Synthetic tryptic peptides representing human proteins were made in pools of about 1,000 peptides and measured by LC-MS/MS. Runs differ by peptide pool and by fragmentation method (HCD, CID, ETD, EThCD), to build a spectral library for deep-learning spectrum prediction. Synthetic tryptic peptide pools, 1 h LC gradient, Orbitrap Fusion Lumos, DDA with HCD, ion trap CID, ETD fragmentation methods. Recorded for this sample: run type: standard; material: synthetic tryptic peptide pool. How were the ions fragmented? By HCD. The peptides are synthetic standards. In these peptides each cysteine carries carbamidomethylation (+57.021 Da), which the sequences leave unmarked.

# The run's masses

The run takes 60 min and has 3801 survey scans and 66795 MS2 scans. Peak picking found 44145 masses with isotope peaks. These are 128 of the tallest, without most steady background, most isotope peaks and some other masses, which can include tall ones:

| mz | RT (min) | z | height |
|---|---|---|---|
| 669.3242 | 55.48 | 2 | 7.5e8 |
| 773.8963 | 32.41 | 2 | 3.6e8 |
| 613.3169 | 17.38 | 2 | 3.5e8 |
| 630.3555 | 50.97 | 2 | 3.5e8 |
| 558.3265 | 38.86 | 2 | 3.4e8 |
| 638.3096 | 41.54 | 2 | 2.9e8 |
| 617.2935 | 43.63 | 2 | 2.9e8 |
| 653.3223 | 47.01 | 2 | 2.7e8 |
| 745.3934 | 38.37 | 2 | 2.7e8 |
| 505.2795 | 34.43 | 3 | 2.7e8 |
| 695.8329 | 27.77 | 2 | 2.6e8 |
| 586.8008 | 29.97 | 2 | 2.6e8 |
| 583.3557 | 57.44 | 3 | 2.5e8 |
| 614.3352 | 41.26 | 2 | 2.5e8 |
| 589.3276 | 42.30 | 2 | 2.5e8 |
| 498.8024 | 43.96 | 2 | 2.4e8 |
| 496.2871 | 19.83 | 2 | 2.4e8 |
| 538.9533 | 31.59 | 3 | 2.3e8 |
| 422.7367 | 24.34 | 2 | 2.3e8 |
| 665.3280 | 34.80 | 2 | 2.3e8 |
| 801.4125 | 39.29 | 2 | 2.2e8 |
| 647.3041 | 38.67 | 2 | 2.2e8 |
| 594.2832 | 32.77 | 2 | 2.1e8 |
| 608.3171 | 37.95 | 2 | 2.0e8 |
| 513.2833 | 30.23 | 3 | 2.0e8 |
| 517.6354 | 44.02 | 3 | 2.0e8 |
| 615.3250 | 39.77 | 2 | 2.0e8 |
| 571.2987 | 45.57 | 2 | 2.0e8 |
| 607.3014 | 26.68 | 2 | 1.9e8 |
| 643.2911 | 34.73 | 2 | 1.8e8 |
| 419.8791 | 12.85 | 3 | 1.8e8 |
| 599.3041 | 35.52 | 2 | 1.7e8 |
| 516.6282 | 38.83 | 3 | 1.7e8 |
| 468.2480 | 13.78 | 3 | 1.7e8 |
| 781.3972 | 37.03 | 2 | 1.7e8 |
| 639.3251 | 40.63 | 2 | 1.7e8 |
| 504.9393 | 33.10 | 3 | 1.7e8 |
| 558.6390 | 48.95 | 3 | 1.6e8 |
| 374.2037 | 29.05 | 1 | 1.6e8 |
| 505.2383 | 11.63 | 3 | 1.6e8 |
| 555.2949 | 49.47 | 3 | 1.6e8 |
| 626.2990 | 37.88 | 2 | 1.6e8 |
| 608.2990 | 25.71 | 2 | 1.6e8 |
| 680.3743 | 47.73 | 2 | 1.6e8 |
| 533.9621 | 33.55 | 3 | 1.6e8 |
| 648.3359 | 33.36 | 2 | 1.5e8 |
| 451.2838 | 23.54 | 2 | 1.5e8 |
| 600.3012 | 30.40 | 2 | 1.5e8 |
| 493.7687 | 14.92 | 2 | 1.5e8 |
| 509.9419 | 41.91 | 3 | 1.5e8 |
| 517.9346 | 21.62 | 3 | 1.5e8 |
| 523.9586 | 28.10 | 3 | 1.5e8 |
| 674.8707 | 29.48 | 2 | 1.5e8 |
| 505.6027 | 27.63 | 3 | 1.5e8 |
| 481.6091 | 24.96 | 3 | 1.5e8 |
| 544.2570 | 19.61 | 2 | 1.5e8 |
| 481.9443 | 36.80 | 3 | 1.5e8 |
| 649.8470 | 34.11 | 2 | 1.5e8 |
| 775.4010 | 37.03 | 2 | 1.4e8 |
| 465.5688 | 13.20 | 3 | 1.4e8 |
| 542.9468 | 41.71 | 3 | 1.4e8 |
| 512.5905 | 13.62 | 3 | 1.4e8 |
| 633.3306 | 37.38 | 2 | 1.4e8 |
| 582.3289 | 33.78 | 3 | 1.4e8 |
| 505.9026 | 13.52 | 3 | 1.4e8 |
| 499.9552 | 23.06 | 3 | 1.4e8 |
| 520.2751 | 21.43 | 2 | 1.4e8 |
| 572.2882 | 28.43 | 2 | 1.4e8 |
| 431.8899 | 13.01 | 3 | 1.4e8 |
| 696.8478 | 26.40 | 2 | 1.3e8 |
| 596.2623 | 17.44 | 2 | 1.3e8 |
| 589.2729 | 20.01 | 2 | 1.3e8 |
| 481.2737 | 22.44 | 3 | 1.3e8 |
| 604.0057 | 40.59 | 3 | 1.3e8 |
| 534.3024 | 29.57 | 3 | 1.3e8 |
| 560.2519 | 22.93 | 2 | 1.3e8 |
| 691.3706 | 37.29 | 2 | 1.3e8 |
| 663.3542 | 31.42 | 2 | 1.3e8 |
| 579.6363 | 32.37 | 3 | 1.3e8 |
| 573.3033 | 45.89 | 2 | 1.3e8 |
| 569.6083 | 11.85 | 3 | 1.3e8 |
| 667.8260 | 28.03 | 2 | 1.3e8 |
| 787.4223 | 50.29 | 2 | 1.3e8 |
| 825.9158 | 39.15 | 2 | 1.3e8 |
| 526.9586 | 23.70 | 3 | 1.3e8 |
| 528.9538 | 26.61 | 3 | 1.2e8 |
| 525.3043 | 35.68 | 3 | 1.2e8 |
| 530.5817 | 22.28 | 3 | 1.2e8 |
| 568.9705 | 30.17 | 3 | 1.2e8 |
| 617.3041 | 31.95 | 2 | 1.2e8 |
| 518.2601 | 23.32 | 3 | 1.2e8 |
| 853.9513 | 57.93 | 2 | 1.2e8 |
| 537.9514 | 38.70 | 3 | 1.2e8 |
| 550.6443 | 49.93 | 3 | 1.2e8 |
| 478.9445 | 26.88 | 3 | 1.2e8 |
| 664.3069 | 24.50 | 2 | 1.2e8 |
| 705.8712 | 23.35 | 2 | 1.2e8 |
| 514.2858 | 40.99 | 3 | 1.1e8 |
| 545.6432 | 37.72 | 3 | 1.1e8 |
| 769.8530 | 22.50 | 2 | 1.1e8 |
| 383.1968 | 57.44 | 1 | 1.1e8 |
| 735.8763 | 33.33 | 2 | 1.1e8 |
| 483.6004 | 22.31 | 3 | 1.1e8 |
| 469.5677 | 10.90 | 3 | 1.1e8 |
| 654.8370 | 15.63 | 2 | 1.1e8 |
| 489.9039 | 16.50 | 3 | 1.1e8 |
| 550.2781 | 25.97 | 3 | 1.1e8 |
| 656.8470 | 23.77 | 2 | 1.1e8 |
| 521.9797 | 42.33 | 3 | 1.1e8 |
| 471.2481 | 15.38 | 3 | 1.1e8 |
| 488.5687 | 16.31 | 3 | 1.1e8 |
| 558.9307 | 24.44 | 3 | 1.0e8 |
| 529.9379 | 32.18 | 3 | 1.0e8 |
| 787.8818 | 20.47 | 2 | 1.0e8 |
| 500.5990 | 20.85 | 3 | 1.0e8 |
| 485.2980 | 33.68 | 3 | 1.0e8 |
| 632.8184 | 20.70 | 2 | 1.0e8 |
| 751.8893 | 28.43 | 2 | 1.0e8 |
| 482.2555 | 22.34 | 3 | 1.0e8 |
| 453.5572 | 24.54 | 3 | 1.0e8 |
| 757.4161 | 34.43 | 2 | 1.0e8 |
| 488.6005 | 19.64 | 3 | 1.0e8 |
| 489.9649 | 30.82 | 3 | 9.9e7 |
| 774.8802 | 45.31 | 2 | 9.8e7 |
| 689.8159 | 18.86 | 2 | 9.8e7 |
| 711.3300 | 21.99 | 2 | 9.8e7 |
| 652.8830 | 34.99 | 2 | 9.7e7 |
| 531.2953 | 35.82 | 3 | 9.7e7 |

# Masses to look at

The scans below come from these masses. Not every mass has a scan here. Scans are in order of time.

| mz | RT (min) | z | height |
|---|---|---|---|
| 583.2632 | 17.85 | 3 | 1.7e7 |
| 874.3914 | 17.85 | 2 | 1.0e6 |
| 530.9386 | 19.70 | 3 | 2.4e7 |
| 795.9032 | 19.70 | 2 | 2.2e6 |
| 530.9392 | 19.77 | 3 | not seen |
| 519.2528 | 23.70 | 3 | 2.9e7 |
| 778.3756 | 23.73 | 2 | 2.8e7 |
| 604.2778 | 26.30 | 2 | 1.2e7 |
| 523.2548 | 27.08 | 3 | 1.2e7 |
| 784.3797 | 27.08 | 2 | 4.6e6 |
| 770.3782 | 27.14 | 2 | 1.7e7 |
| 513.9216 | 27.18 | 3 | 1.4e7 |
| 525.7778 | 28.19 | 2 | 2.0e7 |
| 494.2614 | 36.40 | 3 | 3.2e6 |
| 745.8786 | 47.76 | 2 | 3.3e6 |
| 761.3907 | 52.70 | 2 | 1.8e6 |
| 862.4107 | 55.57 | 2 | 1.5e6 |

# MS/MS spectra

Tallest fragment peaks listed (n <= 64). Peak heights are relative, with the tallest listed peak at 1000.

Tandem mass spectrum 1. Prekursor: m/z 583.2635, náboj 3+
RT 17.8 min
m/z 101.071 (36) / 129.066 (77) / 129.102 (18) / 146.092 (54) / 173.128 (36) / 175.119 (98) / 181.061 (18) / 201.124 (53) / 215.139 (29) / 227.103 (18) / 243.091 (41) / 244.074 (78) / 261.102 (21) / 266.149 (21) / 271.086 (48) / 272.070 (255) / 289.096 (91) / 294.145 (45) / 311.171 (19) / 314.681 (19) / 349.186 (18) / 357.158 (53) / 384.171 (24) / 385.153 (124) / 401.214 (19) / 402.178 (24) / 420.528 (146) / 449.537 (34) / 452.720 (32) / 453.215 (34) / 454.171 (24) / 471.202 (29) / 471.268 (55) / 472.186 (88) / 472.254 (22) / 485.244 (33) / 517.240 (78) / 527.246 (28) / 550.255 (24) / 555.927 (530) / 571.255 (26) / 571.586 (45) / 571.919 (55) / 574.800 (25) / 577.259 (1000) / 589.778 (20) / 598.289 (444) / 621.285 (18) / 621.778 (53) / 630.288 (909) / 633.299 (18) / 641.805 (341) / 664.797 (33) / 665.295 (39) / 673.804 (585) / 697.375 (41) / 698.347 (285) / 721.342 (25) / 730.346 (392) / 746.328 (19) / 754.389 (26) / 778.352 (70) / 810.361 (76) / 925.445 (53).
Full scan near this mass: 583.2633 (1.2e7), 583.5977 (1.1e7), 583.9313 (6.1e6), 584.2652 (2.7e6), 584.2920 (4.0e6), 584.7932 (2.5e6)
Identified fragments: 577.259 (parent-18^3); 630.288 (y10^2); 673.804 (y11^2); 598.289 (y10-64^2); 730.346 (y12^2); 641.805 (y11-64^2); 698.347 (y12-64^2); 272.070 (b2-17); 385.153 (b3-17); 175.119 (y1); 289.096 (b2); 472.186 (b4-17); 517.240 (y8^2); 810.361 (y13^2); 778.352 (y13-64^2); 201.124 (internal LS); 621.778 (y10-17^2); 271.086 (b2-18); 665.295 (y11-18^2 M+1); 173.128 (internal LS-28); 101.071 (a1); 453.215 (y7^2 M+1); 449.537 (y11^3); 664.797 (y11-18^2); 485.244 (y8-64^2); 452.720 (y7^2); 471.202 (b4-18); 721.342 (y12-18^2); 402.178 (b3); 384.171 (b3-18); 472.254 (y4); 261.102 (a2); 401.214 (y3); 314.681 (y5^2); 227.103 (internal PE); 621.285 (y10-18^2)
Possible identities:
1) QCLSPEEM[Oxidation]ERAPER [0.99]

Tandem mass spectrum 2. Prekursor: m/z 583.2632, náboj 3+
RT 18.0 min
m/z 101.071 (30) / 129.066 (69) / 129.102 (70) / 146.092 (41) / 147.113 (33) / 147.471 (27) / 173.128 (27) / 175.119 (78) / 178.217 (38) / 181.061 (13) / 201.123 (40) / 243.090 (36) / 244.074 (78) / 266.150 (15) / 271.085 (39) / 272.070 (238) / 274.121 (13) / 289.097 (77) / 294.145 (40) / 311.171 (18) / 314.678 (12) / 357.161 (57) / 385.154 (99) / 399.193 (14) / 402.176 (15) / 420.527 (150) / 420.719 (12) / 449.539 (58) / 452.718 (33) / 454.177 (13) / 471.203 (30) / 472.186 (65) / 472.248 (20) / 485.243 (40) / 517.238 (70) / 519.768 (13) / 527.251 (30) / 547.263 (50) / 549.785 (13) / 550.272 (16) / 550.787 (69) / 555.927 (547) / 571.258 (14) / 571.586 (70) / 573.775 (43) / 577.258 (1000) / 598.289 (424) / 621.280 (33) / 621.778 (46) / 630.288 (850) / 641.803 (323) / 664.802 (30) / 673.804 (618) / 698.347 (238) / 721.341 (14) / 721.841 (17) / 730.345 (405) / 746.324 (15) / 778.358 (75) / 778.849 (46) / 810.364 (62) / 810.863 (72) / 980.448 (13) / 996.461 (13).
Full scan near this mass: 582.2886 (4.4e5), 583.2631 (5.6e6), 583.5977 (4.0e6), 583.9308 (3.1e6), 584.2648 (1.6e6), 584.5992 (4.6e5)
The same precursor as scan 1 and at about the same time. The peaks in common include that scan's y5^2, y7^2, y8^2, y10^2, y11^2, y11^3, y12^2 and y13^2.
Identified fragments: 577.258 (parent-18^3); 630.288 (y10^2); 673.804 (y11^2); 598.289 (y10-64^2); 730.345 (y12^2); 641.803 (y11-64^2); 272.070 (b2-17); 698.347 (y12-64^2); 385.154 (b3-17); 175.119 (y1); 289.097 (b2); 778.358 (y13-64^2); 810.863 (y13^2 M+1); 517.238 (y8^2); 472.186 (b4-17); 810.364 (y13^2); 449.539 (y11^3); 778.849 (y13-64^2 M+1); 621.778 (y10-17^2); 485.243 (y8-64^2); 201.123 (internal LS); 271.085 (b2-18); 452.718 (y7^2); 621.280 (y10-18^2); 101.071 (a1); 471.203 (b4-18); 664.802 (y11-18^2); 173.128 (internal LS-28); 472.248 (y4); 721.841 (y12-17^2); 402.176 (b3); 721.341 (y12-18^2); 274.121 (internal CL); 420.719 (y7-64^2); 314.678 (y5^2)
Possible identities:
1) QCLSPEEM[Oxidation]ERAPER [0.99]

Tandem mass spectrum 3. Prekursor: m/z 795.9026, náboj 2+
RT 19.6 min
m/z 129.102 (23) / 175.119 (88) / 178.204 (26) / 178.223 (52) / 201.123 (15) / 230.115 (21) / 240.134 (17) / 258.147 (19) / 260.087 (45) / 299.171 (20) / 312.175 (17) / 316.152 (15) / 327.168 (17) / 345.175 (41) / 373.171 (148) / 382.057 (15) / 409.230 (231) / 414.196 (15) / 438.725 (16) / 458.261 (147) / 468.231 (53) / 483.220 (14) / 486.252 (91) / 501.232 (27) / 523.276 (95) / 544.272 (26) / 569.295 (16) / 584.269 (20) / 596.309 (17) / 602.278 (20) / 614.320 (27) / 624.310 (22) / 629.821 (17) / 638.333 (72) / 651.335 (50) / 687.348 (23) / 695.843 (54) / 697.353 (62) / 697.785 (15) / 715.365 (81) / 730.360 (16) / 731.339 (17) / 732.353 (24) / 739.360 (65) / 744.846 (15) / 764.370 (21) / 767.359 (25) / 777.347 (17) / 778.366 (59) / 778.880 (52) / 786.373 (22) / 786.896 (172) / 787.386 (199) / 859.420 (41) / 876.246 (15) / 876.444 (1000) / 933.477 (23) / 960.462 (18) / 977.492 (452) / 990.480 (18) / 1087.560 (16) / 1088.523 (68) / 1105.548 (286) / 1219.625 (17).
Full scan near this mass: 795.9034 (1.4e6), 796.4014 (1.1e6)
Identified fragments: 876.444 (y7); 977.492 (y8); 1105.548 (y9); 409.230 (y3); 787.386 (parent-17^2); 786.896 (parent-18^2); 373.171 (b4); 458.261 (a5); 523.276 (y4); 486.252 (b5); 175.119 (y1); 715.365 (b7); 638.333 (y11^2); 1088.523 (y9-17); 739.360 (y13^2); 697.353 (b7-18); 695.843 (y12^2); 651.335 (y5); 260.087 (internal SDG); 345.175 (a4); 859.420 (y7-17); 614.320 (b6); 544.272 (y9-18^2); 230.115 (internal QT); 299.171 (internal GLQ); 960.462 (y8-17); 327.168 (internal QTP); 629.821 (y11-17^2); 312.175 (y2); 596.309 (b6-18); 730.360 (y13-18^2); 438.725 (y7^2); 201.123 (b2); 414.196 (internal DGLQ); 316.152 (b3)
Possible identities:
1) LSDGLQTPQQNPHR [0.99]

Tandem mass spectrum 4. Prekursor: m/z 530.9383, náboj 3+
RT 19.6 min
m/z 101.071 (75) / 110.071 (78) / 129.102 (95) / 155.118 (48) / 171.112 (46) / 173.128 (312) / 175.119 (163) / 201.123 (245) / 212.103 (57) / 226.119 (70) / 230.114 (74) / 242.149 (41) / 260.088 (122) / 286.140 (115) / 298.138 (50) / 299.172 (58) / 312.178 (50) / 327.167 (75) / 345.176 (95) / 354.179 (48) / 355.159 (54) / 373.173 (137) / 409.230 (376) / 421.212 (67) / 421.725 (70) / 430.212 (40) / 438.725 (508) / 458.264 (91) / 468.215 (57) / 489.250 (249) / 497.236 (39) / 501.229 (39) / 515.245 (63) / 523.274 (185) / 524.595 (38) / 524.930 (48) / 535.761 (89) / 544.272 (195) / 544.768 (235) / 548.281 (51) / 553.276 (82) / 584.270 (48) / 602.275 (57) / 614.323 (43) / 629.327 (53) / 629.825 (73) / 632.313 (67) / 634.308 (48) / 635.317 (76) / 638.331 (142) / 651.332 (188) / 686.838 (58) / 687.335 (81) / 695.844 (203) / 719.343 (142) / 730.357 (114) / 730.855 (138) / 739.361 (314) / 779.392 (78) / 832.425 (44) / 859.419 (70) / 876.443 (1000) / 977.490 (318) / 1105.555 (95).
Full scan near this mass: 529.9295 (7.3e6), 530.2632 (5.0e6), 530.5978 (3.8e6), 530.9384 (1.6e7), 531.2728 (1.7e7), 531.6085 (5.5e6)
The same neutral mass as scan 3, at another charge and at about the same time. Recurring here: scan 3's y5, y7, y7^2, y8, y9, y11^2, y12^2 and y13^2.
Identified fragments: 876.443 (y7); 438.725 (y7^2); 409.230 (y3); 977.490 (y8); 739.361 (y13^2); 173.128 (a2); 489.250 (y8^2); 201.123 (b2); 544.768 (y9-17^2); 695.844 (y12^2); 544.272 (y9-18^2); 651.332 (y5); 523.274 (y4); 175.119 (y1); 638.331 (y11^2); 730.855 (y13-18^2 M+1); 373.173 (b4); 260.088 (internal SDG); 286.140 (internal DGL); 730.357 (y13-18^2); 345.176 (a4); 1105.555 (y9); 553.276 (y9^2); 687.335 (y12-17^2); 110.071 (imm(H)); 779.392 (y6); 327.167 (internal QTP); 101.071 (imm(Q)); 230.114 (internal QT); 629.825 (y11-17^2); 859.419 (y7-17); 226.119 (internal PQ); 686.838 (y12-18^2); 299.172 (internal GLQ); 468.215 (internal PQQN); 212.103 (internal NP); 355.159 (b4-18); 629.327 (y11-18^2); 312.178 (y2); 298.138 (b3-18); 524.930 (parent-18^3); 354.179 (internal PQQ); 634.308 (y5-17); 171.112 (internal GL); 242.149 (internal LQ); 430.212 (y7-17^2)
Possible identities:
1) LSDGLQTPQQNPHR [0.99]

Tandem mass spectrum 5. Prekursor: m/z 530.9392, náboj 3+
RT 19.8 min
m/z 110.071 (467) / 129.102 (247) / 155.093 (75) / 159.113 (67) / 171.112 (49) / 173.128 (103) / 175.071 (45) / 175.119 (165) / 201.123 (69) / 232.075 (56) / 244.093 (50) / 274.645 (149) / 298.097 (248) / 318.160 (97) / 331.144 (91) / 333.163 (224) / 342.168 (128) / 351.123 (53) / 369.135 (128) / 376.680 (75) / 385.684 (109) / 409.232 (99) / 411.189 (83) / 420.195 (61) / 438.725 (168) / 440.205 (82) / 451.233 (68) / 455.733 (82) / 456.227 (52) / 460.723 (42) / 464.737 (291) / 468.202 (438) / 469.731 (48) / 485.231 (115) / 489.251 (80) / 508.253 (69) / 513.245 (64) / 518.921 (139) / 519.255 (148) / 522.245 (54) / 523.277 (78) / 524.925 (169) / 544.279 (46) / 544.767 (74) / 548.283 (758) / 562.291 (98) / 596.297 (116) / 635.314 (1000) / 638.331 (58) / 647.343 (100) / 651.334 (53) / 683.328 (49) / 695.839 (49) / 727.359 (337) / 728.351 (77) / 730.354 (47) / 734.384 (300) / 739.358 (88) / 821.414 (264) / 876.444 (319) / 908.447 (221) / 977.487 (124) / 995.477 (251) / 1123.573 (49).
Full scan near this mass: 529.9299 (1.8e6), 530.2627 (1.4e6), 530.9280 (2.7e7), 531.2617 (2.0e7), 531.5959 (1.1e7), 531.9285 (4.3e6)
The same precursor as scan 4 and at about the same time. Recurring here: scan 4's y5, y7, y7^2, y8, y8^2, y11^2, y12^2 and y13^2.
Identified fragments: 110.071 (imm(H)); 876.444 (y7); 524.925 (parent-18^3); 438.725 (y7^2); 175.119 (y1); 977.487 (y8); 596.297 (b6-18); 173.128 (a2); 409.232 (y3); 739.358 (y13^2); 489.251 (y8^2); 523.277 (y4); 544.767 (y9-17^2); 201.123 (b2); 638.331 (y11^2); 651.334 (y5); 695.839 (y12^2); 730.354 (y13-18^2); 544.279 (y9-18^2)
Possible identities:
1) LSDGLQTPQQNPHR [0.99]
Probable second peptide in the scan: HCAVKSSSVSPFER (3+), giving 298.097 (b2); 369.135 (b3); 451.233 (y3); 468.202 (b4); 548.283 (y4); 635.314 (y5); 683.328 (b6); 734.384 (y6); 821.414 (y7); 908.447 (y8); 995.477 (y9); 1123.573 (y10)

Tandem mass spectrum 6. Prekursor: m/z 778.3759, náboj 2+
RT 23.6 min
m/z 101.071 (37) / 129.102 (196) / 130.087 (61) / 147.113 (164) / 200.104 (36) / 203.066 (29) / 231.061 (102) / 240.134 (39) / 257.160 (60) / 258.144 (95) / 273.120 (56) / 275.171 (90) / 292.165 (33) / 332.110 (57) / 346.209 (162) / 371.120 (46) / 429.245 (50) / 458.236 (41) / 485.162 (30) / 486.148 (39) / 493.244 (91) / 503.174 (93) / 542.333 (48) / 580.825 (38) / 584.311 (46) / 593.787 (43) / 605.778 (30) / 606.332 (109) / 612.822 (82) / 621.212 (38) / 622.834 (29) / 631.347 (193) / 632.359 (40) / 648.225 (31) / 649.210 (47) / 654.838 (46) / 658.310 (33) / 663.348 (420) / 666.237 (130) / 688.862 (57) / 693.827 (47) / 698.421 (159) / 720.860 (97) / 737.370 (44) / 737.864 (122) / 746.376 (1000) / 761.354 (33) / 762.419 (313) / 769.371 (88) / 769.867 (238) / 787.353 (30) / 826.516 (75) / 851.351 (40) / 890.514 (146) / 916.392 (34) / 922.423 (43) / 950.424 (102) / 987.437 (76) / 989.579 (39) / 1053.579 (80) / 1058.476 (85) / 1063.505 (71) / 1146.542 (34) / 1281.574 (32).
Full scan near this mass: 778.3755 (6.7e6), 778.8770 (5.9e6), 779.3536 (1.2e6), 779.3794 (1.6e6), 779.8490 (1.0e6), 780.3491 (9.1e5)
Identified fragments: 746.376 (parent-64^2); 663.348 (y12^2); 762.419 (y7); 769.867 (parent-17^2); 129.102 (y1-18); 631.347 (y12-64^2); 147.113 (y1); 346.209 (y3); 698.421 (y7-64); 890.514 (y8); 666.237 (b6); 606.332 (y5); 231.061 (b2); 950.424 (b9); 720.860 (y13^2); 258.144 (y2-17); 503.174 (b5); 493.244 (y4); 275.171 (y2); 769.371 (parent-18^2); 612.822 (y11^2); 1053.579 (y9); 826.516 (y8-64); 1063.505 (b10); 130.087 (y1-17); 257.160 (y2-18); 332.110 (b3); 688.862 (y13-64^2); 273.120 (internal TGN); 429.245 (y4-64); 542.333 (y5-64); 649.210 (b6-17); 654.838 (y12-17^2); 371.120 (b4-18); 584.311 (y10^2); 922.423 (a9); 851.351 (b8); 989.579 (y9-64); 486.148 (b5-17); 580.825 (y11-64^2); 101.071 (imm(Q)); 200.104 (internal AQ); 1146.542 (b11-64); 292.165 (internal YK); 1281.574 (b12); 648.225 (b6-18); 605.778 (b11^2); 485.162 (b5-18); 203.066 (a2)
Possible identities:
1) DDTGNYKGVLM[Oxidation]AQK [0.99]

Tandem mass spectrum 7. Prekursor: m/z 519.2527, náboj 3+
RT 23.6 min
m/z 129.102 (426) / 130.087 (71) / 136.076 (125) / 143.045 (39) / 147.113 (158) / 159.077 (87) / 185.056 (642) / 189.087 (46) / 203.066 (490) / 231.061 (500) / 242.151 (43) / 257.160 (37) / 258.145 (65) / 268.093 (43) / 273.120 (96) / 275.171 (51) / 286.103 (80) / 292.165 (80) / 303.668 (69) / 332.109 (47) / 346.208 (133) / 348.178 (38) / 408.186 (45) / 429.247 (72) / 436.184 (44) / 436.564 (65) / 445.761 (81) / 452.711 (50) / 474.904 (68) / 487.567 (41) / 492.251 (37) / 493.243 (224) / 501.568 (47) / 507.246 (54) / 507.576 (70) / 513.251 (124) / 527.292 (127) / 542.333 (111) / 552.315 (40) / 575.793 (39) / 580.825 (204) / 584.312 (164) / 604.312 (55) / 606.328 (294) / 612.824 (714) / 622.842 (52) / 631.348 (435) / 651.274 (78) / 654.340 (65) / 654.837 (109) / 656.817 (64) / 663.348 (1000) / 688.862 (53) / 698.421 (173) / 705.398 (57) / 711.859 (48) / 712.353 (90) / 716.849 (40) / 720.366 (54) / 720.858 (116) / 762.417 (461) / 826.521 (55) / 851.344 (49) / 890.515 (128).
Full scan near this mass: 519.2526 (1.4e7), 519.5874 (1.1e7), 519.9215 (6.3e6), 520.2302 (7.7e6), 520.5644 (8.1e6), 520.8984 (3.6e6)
Same neutral mass as scan 6, at another charge and at about the same time. Recurring here: scan 6's y4, y5, y7, y8, y10^2, y11^2, y12^2 and y13^2.
Identified fragments: 663.348 (y12^2); 612.824 (y11^2); 231.061 (b2); 203.066 (a2); 762.417 (y7); 631.348 (y12-64^2); 129.102 (y1-18); 606.328 (y5); 493.243 (y4); 580.825 (y11-64^2); 698.421 (y7-64); 584.312 (y10^2); 147.113 (y1); 346.208 (y3); 890.515 (y8); 527.292 (y9^2); 136.076 (imm(Y)); 513.251 (parent-18^3); 720.858 (y13^2); 542.333 (y5-64); 654.837 (y12-17^2); 273.120 (internal TGN); 712.353 (y13-17^2); 159.077 (internal TG); 445.761 (y8^2); 292.165 (internal YK); 429.247 (y4-64); 130.087 (y1-17); 303.668 (y5^2); 654.340 (y12-18^2); 258.145 (y2-17); 705.398 (y6); 826.521 (y8-64); 604.312 (y11-17^2); 688.862 (y13-64^2); 275.171 (y2); 711.859 (y13-18^2); 332.109 (b3); 436.184 (internal TGNY); 552.315 (y10-64^2); 257.160 (y2-18)
Possible identities:
1) DDTGNYKGVLM[Oxidation]AQK [0.99]

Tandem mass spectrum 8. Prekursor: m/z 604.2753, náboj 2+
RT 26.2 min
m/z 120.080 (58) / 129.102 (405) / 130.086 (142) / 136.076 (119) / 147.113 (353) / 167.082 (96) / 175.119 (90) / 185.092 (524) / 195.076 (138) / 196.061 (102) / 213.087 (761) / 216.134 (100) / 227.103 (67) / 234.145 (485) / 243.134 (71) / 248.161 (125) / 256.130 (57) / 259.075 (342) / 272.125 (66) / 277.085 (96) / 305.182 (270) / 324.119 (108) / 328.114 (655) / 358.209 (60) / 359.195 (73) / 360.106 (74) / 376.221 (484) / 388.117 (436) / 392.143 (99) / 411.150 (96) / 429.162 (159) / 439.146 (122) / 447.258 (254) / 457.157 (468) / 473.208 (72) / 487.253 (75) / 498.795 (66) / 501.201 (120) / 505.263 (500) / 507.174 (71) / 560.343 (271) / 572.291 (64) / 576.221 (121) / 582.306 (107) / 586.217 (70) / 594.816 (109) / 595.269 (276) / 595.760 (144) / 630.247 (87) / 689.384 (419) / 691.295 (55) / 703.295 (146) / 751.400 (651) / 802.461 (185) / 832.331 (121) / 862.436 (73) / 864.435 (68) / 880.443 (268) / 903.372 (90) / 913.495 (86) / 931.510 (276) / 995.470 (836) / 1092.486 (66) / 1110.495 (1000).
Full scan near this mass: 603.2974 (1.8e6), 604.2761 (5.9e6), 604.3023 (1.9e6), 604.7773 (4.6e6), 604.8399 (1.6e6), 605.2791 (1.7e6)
Identified fragments: 1110.495 (y10); 995.470 (y9); 213.087 (b2); 328.114 (b3); 751.400 (y7); 185.092 (a2); 505.263 (y5); 234.145 (y2); 376.221 (y4); 457.157 (b4); 129.102 (y1-18); 147.113 (y1); 595.269 (parent-18^2); 305.182 (y3); 880.443 (y8); 429.162 (a4); 703.295 (b6); 595.760 (parent-17^2); 130.086 (y1-17); 195.076 (b2-18); 439.146 (b4-18); 832.331 (b7); 216.134 (y2-18); 392.143 (internal DEF); 903.372 (b8); 487.253 (y5-18); 360.106 (internal DDE); 359.195 (y4-17); 862.436 (y8-18); 507.174 (internal DDEF); 586.217 (b5-18); 1092.486 (y10-18); 272.125 (internal EAA); 358.209 (y4-18); 120.080 (imm(F))
Possible identities:
1) PDDEFVEAASK [0.99]

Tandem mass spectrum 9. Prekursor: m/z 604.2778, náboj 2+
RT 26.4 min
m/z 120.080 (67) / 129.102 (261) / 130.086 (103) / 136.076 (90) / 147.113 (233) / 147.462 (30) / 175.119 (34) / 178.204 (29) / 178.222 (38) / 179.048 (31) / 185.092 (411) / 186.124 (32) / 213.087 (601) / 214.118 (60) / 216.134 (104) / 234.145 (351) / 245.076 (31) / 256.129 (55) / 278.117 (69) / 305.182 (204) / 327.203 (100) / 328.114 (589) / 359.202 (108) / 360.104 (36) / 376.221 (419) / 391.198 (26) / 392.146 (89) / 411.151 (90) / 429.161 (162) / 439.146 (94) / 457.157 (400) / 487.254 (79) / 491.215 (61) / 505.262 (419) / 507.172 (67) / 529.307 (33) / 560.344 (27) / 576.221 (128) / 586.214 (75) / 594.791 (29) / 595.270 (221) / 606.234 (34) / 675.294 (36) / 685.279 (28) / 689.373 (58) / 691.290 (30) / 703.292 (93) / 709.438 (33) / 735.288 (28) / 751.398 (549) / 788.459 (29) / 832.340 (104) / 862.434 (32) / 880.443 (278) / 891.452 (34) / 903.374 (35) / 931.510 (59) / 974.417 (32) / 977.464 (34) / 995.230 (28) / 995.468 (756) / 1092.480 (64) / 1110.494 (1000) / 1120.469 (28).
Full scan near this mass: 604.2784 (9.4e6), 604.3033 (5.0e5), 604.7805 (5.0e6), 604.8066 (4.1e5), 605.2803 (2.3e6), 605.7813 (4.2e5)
Same precursor as scan 8 and at about the same time. Shared peaks include that scan's y2, y3, y4, y5, y7, y8, y9 and y10.
Identified fragments: 1110.494 (y10); 995.468 (y9); 213.087 (b2); 328.114 (b3); 751.398 (y7); 376.221 (y4); 505.262 (y5); 185.092 (a2); 457.157 (b4); 234.145 (y2); 880.443 (y8); 129.102 (y1-18); 147.113 (y1); 595.270 (parent-18^2); 305.182 (y3); 429.161 (a4); 832.340 (b7); 216.134 (y2-18); 130.086 (y1-17); 439.146 (b4-18); 703.292 (b6); 392.146 (internal DEF); 487.254 (y5-18); 586.214 (b5-18); 120.080 (imm(F)); 507.172 (internal DDEF); 1092.480 (y10-18); 491.215 (internal DEFV); 360.104 (internal DDE); 675.294 (a6); 903.374 (b8); 977.464 (y9-18); 862.434 (y8-18); 974.417 (b9); 245.076 (internal DE); 685.279 (b6-18)
Possible identities:
1) PDDEFVEAASK [0.99]

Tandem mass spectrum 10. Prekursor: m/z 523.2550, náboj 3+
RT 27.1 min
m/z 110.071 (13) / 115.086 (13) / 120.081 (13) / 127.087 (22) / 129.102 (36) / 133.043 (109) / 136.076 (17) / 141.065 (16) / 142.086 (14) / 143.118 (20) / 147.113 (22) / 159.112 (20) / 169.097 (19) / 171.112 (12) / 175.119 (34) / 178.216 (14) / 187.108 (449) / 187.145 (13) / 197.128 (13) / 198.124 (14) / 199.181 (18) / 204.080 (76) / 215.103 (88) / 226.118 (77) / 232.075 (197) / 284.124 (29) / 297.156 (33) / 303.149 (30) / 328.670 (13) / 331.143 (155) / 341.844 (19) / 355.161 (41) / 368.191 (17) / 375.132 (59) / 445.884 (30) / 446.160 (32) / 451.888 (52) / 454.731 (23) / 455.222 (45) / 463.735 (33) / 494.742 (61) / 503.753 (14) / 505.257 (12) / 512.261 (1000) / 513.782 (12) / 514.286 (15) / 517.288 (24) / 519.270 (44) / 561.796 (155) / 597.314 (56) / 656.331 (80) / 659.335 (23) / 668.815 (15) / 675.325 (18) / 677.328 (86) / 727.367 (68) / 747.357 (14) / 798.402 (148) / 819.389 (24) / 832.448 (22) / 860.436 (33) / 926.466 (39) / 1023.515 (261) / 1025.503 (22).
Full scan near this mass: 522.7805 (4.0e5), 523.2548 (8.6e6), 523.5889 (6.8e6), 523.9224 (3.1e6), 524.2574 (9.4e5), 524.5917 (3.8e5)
Identified fragments: 512.261 (y9^2); 187.108 (a2); 1023.515 (y9); 232.075 (internal CA); 561.796 (y10^2); 331.143 (internal VCA); 798.402 (y7); 133.043 (imm(C(cam))); 215.103 (b2); 677.328 (y12^2); 656.331 (y5); 226.118 (internal PQ); 204.080 (internal CA-28); 727.367 (y6); 375.132 (b3); 597.314 (y11^2); 451.888 (y12^3); 455.222 (y8-17^2); 519.270 (y4); 926.466 (y8); 175.119 (y1); 297.156 (internal PQA); 463.735 (y8^2); 143.118 (internal AV-28); 368.191 (internal PQAA); 668.815 (y12-17^2); 198.124 (internal PQ-28); 503.753 (y9-17^2); 110.071 (imm(H)); 328.670 (y5^2); 197.128 (internal VP); 505.257 (internal PQAAH); 171.112 (internal AV)
Possible identities:
1) DVCAVPQAAHCLAR [0.99]

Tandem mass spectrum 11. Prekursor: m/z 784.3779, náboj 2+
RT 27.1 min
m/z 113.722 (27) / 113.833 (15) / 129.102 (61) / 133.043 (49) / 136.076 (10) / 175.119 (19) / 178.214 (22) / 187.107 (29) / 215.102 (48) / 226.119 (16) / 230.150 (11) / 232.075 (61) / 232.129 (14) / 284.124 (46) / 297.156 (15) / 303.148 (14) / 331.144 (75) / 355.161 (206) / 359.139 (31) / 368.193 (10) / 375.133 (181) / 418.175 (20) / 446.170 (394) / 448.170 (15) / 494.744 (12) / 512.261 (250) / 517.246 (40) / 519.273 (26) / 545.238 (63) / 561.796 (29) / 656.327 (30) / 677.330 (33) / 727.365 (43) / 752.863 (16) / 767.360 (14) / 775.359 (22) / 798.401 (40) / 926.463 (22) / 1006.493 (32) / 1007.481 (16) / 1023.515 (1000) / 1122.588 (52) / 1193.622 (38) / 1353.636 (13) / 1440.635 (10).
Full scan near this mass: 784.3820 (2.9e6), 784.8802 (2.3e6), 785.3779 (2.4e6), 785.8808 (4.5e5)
The same neutral mass as scan 10, in a different charge state and at about the same time. Recurring here: scan 10's y5, y6, y7, y8, y9, y9^2, y10^2 and y12^2.
Identified fragments: 1023.515 (y9); 446.170 (b4); 512.261 (y9^2); 375.133 (b3); 331.144 (internal VCA); 545.238 (b5); 232.075 (internal CA); 1122.588 (y10); 133.043 (imm(C(cam))); 215.102 (b2); 727.365 (y6); 517.246 (a5); 798.401 (y7); 1193.622 (y11); 677.330 (y12^2); 1006.493 (y9-17); 656.327 (y5); 561.796 (y10^2); 187.107 (a2); 519.273 (y4); 926.463 (y8); 418.175 (a4); 175.119 (y1); 1007.481 (y9-17 M+1); 226.119 (internal PQ); 297.156 (internal PQA); 368.193 (internal PQAA)
Possible identities:
1) DVCAVPQAAHCLAR [0.99]

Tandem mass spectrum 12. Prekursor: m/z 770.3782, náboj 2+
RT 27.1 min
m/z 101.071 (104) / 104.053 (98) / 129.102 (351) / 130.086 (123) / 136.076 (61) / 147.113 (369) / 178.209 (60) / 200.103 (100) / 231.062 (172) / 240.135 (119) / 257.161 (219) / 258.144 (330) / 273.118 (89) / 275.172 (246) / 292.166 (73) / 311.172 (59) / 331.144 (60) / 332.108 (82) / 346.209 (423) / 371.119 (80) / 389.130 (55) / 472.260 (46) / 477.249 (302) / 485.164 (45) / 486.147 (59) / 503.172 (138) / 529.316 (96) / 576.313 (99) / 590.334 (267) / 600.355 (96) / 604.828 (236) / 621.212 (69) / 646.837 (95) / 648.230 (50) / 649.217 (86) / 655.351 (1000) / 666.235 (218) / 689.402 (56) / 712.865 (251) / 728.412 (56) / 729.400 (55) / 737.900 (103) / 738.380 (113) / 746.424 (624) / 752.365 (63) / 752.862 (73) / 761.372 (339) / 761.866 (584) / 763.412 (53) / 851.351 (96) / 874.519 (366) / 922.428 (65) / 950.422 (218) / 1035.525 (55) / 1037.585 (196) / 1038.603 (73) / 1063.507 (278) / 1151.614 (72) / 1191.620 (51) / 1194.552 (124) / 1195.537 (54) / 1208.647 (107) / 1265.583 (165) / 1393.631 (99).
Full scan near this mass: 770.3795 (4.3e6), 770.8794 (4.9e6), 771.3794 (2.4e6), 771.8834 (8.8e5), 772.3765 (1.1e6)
Against scan 7, this peptide measures about 15.99 Da lighter. Shared peaks include that scan's b2, b3, y1, y2 and y3. Shifted by that mass: that scan's y4 to 477.249, y5 to 590.334, y6 to 689.402, y7 to 746.424, y8 to 874.519.
Identified fragments: 655.351 (y12^2); 746.424 (y7); 761.866 (parent-17^2); 346.209 (y3); 147.113 (y1); 874.519 (y8); 129.102 (y1-18); 761.372 (parent-18^2); 258.144 (y2-17); 477.249 (y4); 1063.507 (b10); 590.334 (y5); 712.865 (y13^2); 275.172 (y2); 604.828 (y11^2); 257.161 (y2-18); 666.235 (b6); 950.422 (b9); 1037.585 (y9); 231.062 (b2); 1265.583 (b12); 503.172 (b5); 1194.552 (b11); 130.086 (y1-17); 1208.647 (y11); 101.071 (imm(Q)); 200.103 (internal AQ); 576.313 (y10^2); 1393.631 (b13); 104.053 (imm(M)); 851.351 (b8); 646.837 (y12-17^2); 273.118 (internal TGN); 649.217 (b6-17); 332.108 (b3); 371.119 (b4-18); 1038.603 (y9 M+1); 292.166 (internal YK); 1151.614 (y10); 922.428 (a9); 136.076 (imm(Y)); 331.144 (internal MAQ); 486.147 (b5-17); 689.402 (y6); 729.400 (y7-17); 389.130 (b4); 1035.525 (a10); 1195.537 (b11 M+1); 1191.620 (y11-17); 648.230 (b6-18); 485.164 (b5-18)
Possible identities:
1) DDTGNYKGVLMAQK [0.99]

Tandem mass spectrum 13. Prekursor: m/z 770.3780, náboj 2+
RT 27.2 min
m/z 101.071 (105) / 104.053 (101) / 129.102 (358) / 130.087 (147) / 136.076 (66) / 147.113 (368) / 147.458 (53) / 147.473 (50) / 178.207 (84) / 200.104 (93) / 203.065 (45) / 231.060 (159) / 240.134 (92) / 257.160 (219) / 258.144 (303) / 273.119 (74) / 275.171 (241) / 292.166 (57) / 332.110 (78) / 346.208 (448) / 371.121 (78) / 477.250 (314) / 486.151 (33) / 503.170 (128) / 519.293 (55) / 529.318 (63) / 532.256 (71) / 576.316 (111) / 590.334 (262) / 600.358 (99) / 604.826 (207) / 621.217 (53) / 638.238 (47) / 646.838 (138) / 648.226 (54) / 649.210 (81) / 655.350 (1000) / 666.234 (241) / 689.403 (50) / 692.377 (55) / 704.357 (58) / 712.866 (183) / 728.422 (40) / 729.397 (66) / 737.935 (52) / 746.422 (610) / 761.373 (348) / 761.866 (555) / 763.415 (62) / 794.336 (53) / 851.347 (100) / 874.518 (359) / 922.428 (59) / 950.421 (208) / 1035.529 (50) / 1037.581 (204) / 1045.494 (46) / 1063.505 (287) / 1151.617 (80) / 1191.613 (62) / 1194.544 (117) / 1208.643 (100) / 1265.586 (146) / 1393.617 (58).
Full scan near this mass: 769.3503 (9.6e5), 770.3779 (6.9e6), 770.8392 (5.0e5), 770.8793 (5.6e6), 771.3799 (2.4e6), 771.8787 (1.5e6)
The same precursor as scan 12 and at about the same time. Recurring here: that scan's y8, y9, y10, y10^2, y11, y11^2, y12^2 and y13^2.
Identified fragments: 655.350 (y12^2); 746.422 (y7); 761.866 (parent-17^2); 346.208 (y3); 147.113 (y1); 874.518 (y8); 129.102 (y1-18); 761.373 (parent-18^2); 477.250 (y4); 258.144 (y2-17); 1063.505 (b10); 590.334 (y5); 666.234 (b6); 275.171 (y2); 257.160 (y2-18); 950.421 (b9); 604.826 (y11^2); 1037.581 (y9); 712.866 (y13^2); 231.060 (b2); 130.087 (y1-17); 1265.586 (b12); 646.838 (y12-17^2); 503.170 (b5); 1194.544 (b11); 576.316 (y10^2); 101.071 (imm(Q)); 104.053 (imm(M)); 1208.643 (y11); 851.347 (b8); 200.104 (internal AQ); 649.210 (b6-17); 1151.617 (y10); 332.110 (b3); 371.121 (b4-18); 273.119 (internal TGN); 532.256 (b10^2); 729.397 (y7-17); 136.076 (imm(Y)); 1191.613 (y11-17); 922.428 (a9); 704.357 (y13-17^2); 292.166 (internal YK); 519.293 (y9^2); 648.226 (b6-18); 794.336 (b7); 689.403 (y6); 638.238 (a6); 1045.494 (b10-18); 203.065 (a2); 486.151 (b5-17)
Possible identities:
1) DDTGNYKGVLMAQK [0.99]

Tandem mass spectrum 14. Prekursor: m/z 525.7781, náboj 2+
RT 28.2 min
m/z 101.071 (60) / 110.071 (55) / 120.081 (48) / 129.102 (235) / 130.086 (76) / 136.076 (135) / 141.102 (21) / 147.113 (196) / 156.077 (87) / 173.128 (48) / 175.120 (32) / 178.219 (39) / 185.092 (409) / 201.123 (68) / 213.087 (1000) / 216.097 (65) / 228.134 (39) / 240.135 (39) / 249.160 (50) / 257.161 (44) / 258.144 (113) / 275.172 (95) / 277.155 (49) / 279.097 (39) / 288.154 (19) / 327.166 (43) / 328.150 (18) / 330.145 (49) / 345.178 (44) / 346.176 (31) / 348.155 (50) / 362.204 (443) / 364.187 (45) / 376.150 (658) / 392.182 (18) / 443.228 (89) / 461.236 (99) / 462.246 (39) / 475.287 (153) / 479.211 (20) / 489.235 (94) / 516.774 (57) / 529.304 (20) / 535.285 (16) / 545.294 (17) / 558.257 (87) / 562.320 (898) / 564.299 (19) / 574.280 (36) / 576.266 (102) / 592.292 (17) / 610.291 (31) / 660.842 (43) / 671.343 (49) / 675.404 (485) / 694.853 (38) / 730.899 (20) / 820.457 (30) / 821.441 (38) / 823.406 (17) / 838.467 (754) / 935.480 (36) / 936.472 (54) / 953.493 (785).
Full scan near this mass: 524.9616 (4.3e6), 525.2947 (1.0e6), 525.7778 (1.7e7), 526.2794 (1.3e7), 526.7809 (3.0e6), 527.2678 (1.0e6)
Identified fragments: 213.087 (b2); 562.320 (y5); 953.493 (y8); 838.467 (y7); 376.150 (b3); 675.404 (y6); 362.204 (y3); 185.092 (a2); 129.102 (y1-18); 147.113 (y1); 475.287 (y4); 136.076 (imm(Y)); 258.144 (y2-17); 576.266 (b5); 461.236 (a4); 275.172 (y2); 489.235 (b4); 558.257 (b5-18); 130.086 (y1-17); 201.123 (internal IS); 216.097 (internal SQ); 101.071 (imm(Q)); 516.774 (parent-18^2); 936.472 (y8-17); 249.160 (internal YI-28); 348.155 (a3); 671.343 (b6-18); 277.155 (internal YI); 173.128 (internal IS-28); 364.187 (internal YIS); 257.161 (y2-18); 345.178 (y3-17); 462.246 (a4 M+1); 279.097 (internal DY); 821.441 (y7-17); 935.480 (y8-18); 346.176 (internal YIS-18); 820.457 (y7-18); 479.211 (internal DYIS); 288.154 (internal SIS); 392.182 (internal DYI); 545.294 (y5-17)
Possible identities:
1) PDYISISQK [0.99]

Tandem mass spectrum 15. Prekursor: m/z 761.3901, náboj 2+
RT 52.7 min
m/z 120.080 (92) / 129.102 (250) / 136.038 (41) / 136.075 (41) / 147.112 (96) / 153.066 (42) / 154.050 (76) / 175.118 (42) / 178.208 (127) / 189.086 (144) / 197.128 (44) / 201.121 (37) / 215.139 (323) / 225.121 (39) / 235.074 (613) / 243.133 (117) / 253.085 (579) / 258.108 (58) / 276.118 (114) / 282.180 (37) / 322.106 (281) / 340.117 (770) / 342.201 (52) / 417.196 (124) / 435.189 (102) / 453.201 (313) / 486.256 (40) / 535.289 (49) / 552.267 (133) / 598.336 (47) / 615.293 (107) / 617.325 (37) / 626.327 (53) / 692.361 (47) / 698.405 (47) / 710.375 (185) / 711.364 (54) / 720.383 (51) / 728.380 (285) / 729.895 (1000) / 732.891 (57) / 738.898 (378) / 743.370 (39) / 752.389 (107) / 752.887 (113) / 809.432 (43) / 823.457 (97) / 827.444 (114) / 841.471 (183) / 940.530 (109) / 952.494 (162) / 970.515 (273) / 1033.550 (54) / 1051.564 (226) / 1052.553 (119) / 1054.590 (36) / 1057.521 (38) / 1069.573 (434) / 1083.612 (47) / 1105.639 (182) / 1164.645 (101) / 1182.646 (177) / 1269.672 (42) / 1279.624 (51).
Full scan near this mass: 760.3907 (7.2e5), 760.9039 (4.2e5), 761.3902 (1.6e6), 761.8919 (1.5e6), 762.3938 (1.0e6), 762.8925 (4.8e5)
Identified fragments: 340.117 (y3); 235.074 (y2-18); 253.085 (y2); 1069.573 (b9); 215.139 (a2); 453.201 (y4); 728.380 (b6); 322.106 (y3-18); 970.515 (b8); 1051.564 (b9-18); 710.375 (b6-18); 841.471 (b7); 1182.646 (b10); 952.494 (b8-18); 189.086 (y2-64); 552.267 (y5); 1052.553 (b9-17); 243.133 (b2); 276.118 (y3-64); 752.887 (parent-17^2); 615.293 (b5); 752.389 (parent-18^2); 435.189 (y4-18); 1164.645 (b10-18); 823.457 (b7-18); 711.364 (b6-17); 342.201 (internal LEV); 1279.624 (y11); 535.289 (b9^2); 1269.672 (b11); 486.256 (internal IEDK); 225.121 (b2-18); 201.121 (internal LS)
Possible identities:
1) EIEDKILEVLSM[Oxidation]S [0.99]

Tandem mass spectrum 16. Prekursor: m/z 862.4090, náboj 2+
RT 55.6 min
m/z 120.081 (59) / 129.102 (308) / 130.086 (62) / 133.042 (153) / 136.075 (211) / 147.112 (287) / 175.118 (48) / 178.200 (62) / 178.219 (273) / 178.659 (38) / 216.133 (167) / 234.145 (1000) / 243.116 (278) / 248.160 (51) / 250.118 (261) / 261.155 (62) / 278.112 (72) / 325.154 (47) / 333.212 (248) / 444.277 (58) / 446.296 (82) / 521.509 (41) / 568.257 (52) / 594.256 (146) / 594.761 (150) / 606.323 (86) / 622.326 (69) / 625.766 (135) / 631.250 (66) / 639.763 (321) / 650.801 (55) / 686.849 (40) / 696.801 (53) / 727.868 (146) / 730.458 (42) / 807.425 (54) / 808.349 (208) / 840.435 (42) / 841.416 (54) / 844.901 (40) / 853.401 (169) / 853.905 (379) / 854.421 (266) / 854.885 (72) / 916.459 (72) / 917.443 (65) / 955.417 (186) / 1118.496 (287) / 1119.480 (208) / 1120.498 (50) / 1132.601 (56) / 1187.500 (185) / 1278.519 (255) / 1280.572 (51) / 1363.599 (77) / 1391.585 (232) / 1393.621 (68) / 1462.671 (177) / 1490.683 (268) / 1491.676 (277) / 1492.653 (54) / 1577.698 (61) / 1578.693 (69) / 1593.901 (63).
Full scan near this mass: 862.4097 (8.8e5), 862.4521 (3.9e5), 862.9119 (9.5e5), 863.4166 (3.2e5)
Identified fragments: 234.145 (y2); 639.763 (b10^2); 129.102 (y1-18); 147.112 (y1); 1118.496 (b9); 1491.676 (b12 M+1); 1490.683 (b12); 250.118 (a2); 1278.519 (b10); 333.212 (y3); 1391.585 (b11); 136.075 (imm(Y)); 808.349 (b7); 955.417 (b8); 1462.671 (a12); 853.401 (parent-18^2); 216.133 (y2-18); 133.042 (imm(C(cam))); 606.323 (y5); 446.296 (y4); 1363.599 (a11); 278.112 (b2); 916.459 (y7); 1578.693 (b13 M+1); 631.250 (b10-17^2); 130.086 (y1-17); 1577.698 (b13); 120.081 (imm(F))
Possible identities:
1) NYSARTDFYCLVSK [0.99]

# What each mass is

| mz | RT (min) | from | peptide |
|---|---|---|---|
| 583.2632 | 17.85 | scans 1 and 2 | QCLSPEEM[Oxidation]ERAPER |
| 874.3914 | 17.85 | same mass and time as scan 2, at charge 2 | QCLSPEEM[Oxidation]ERAPER |
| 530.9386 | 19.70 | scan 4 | LSDGLQTPQQNPHR |
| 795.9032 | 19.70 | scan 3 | LSDGLQTPQQNPHR |
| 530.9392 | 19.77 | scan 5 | LSDGLQTPQQNPHR |
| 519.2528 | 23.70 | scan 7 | DDTGNYKGVLM[Oxidation]AQK |
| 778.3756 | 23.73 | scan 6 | DDTGNYKGVLM[Oxidation]AQK |
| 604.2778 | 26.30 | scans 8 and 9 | PDDEFVEAASK |
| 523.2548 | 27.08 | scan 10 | DVCAVPQAAHCLAR |
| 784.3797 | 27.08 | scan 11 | DVCAVPQAAHCLAR |
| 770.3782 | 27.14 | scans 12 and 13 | DDTGNYKGVLMAQK |
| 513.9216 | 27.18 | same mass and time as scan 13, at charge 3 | DDTGNYKGVLMAQK |
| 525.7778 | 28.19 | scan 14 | PDYISISQK |
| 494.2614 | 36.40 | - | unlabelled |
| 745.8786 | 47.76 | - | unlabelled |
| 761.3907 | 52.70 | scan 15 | EIEDKILEVLSM[Oxidation]S |
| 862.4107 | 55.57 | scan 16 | NYSARTDFYCLVSK |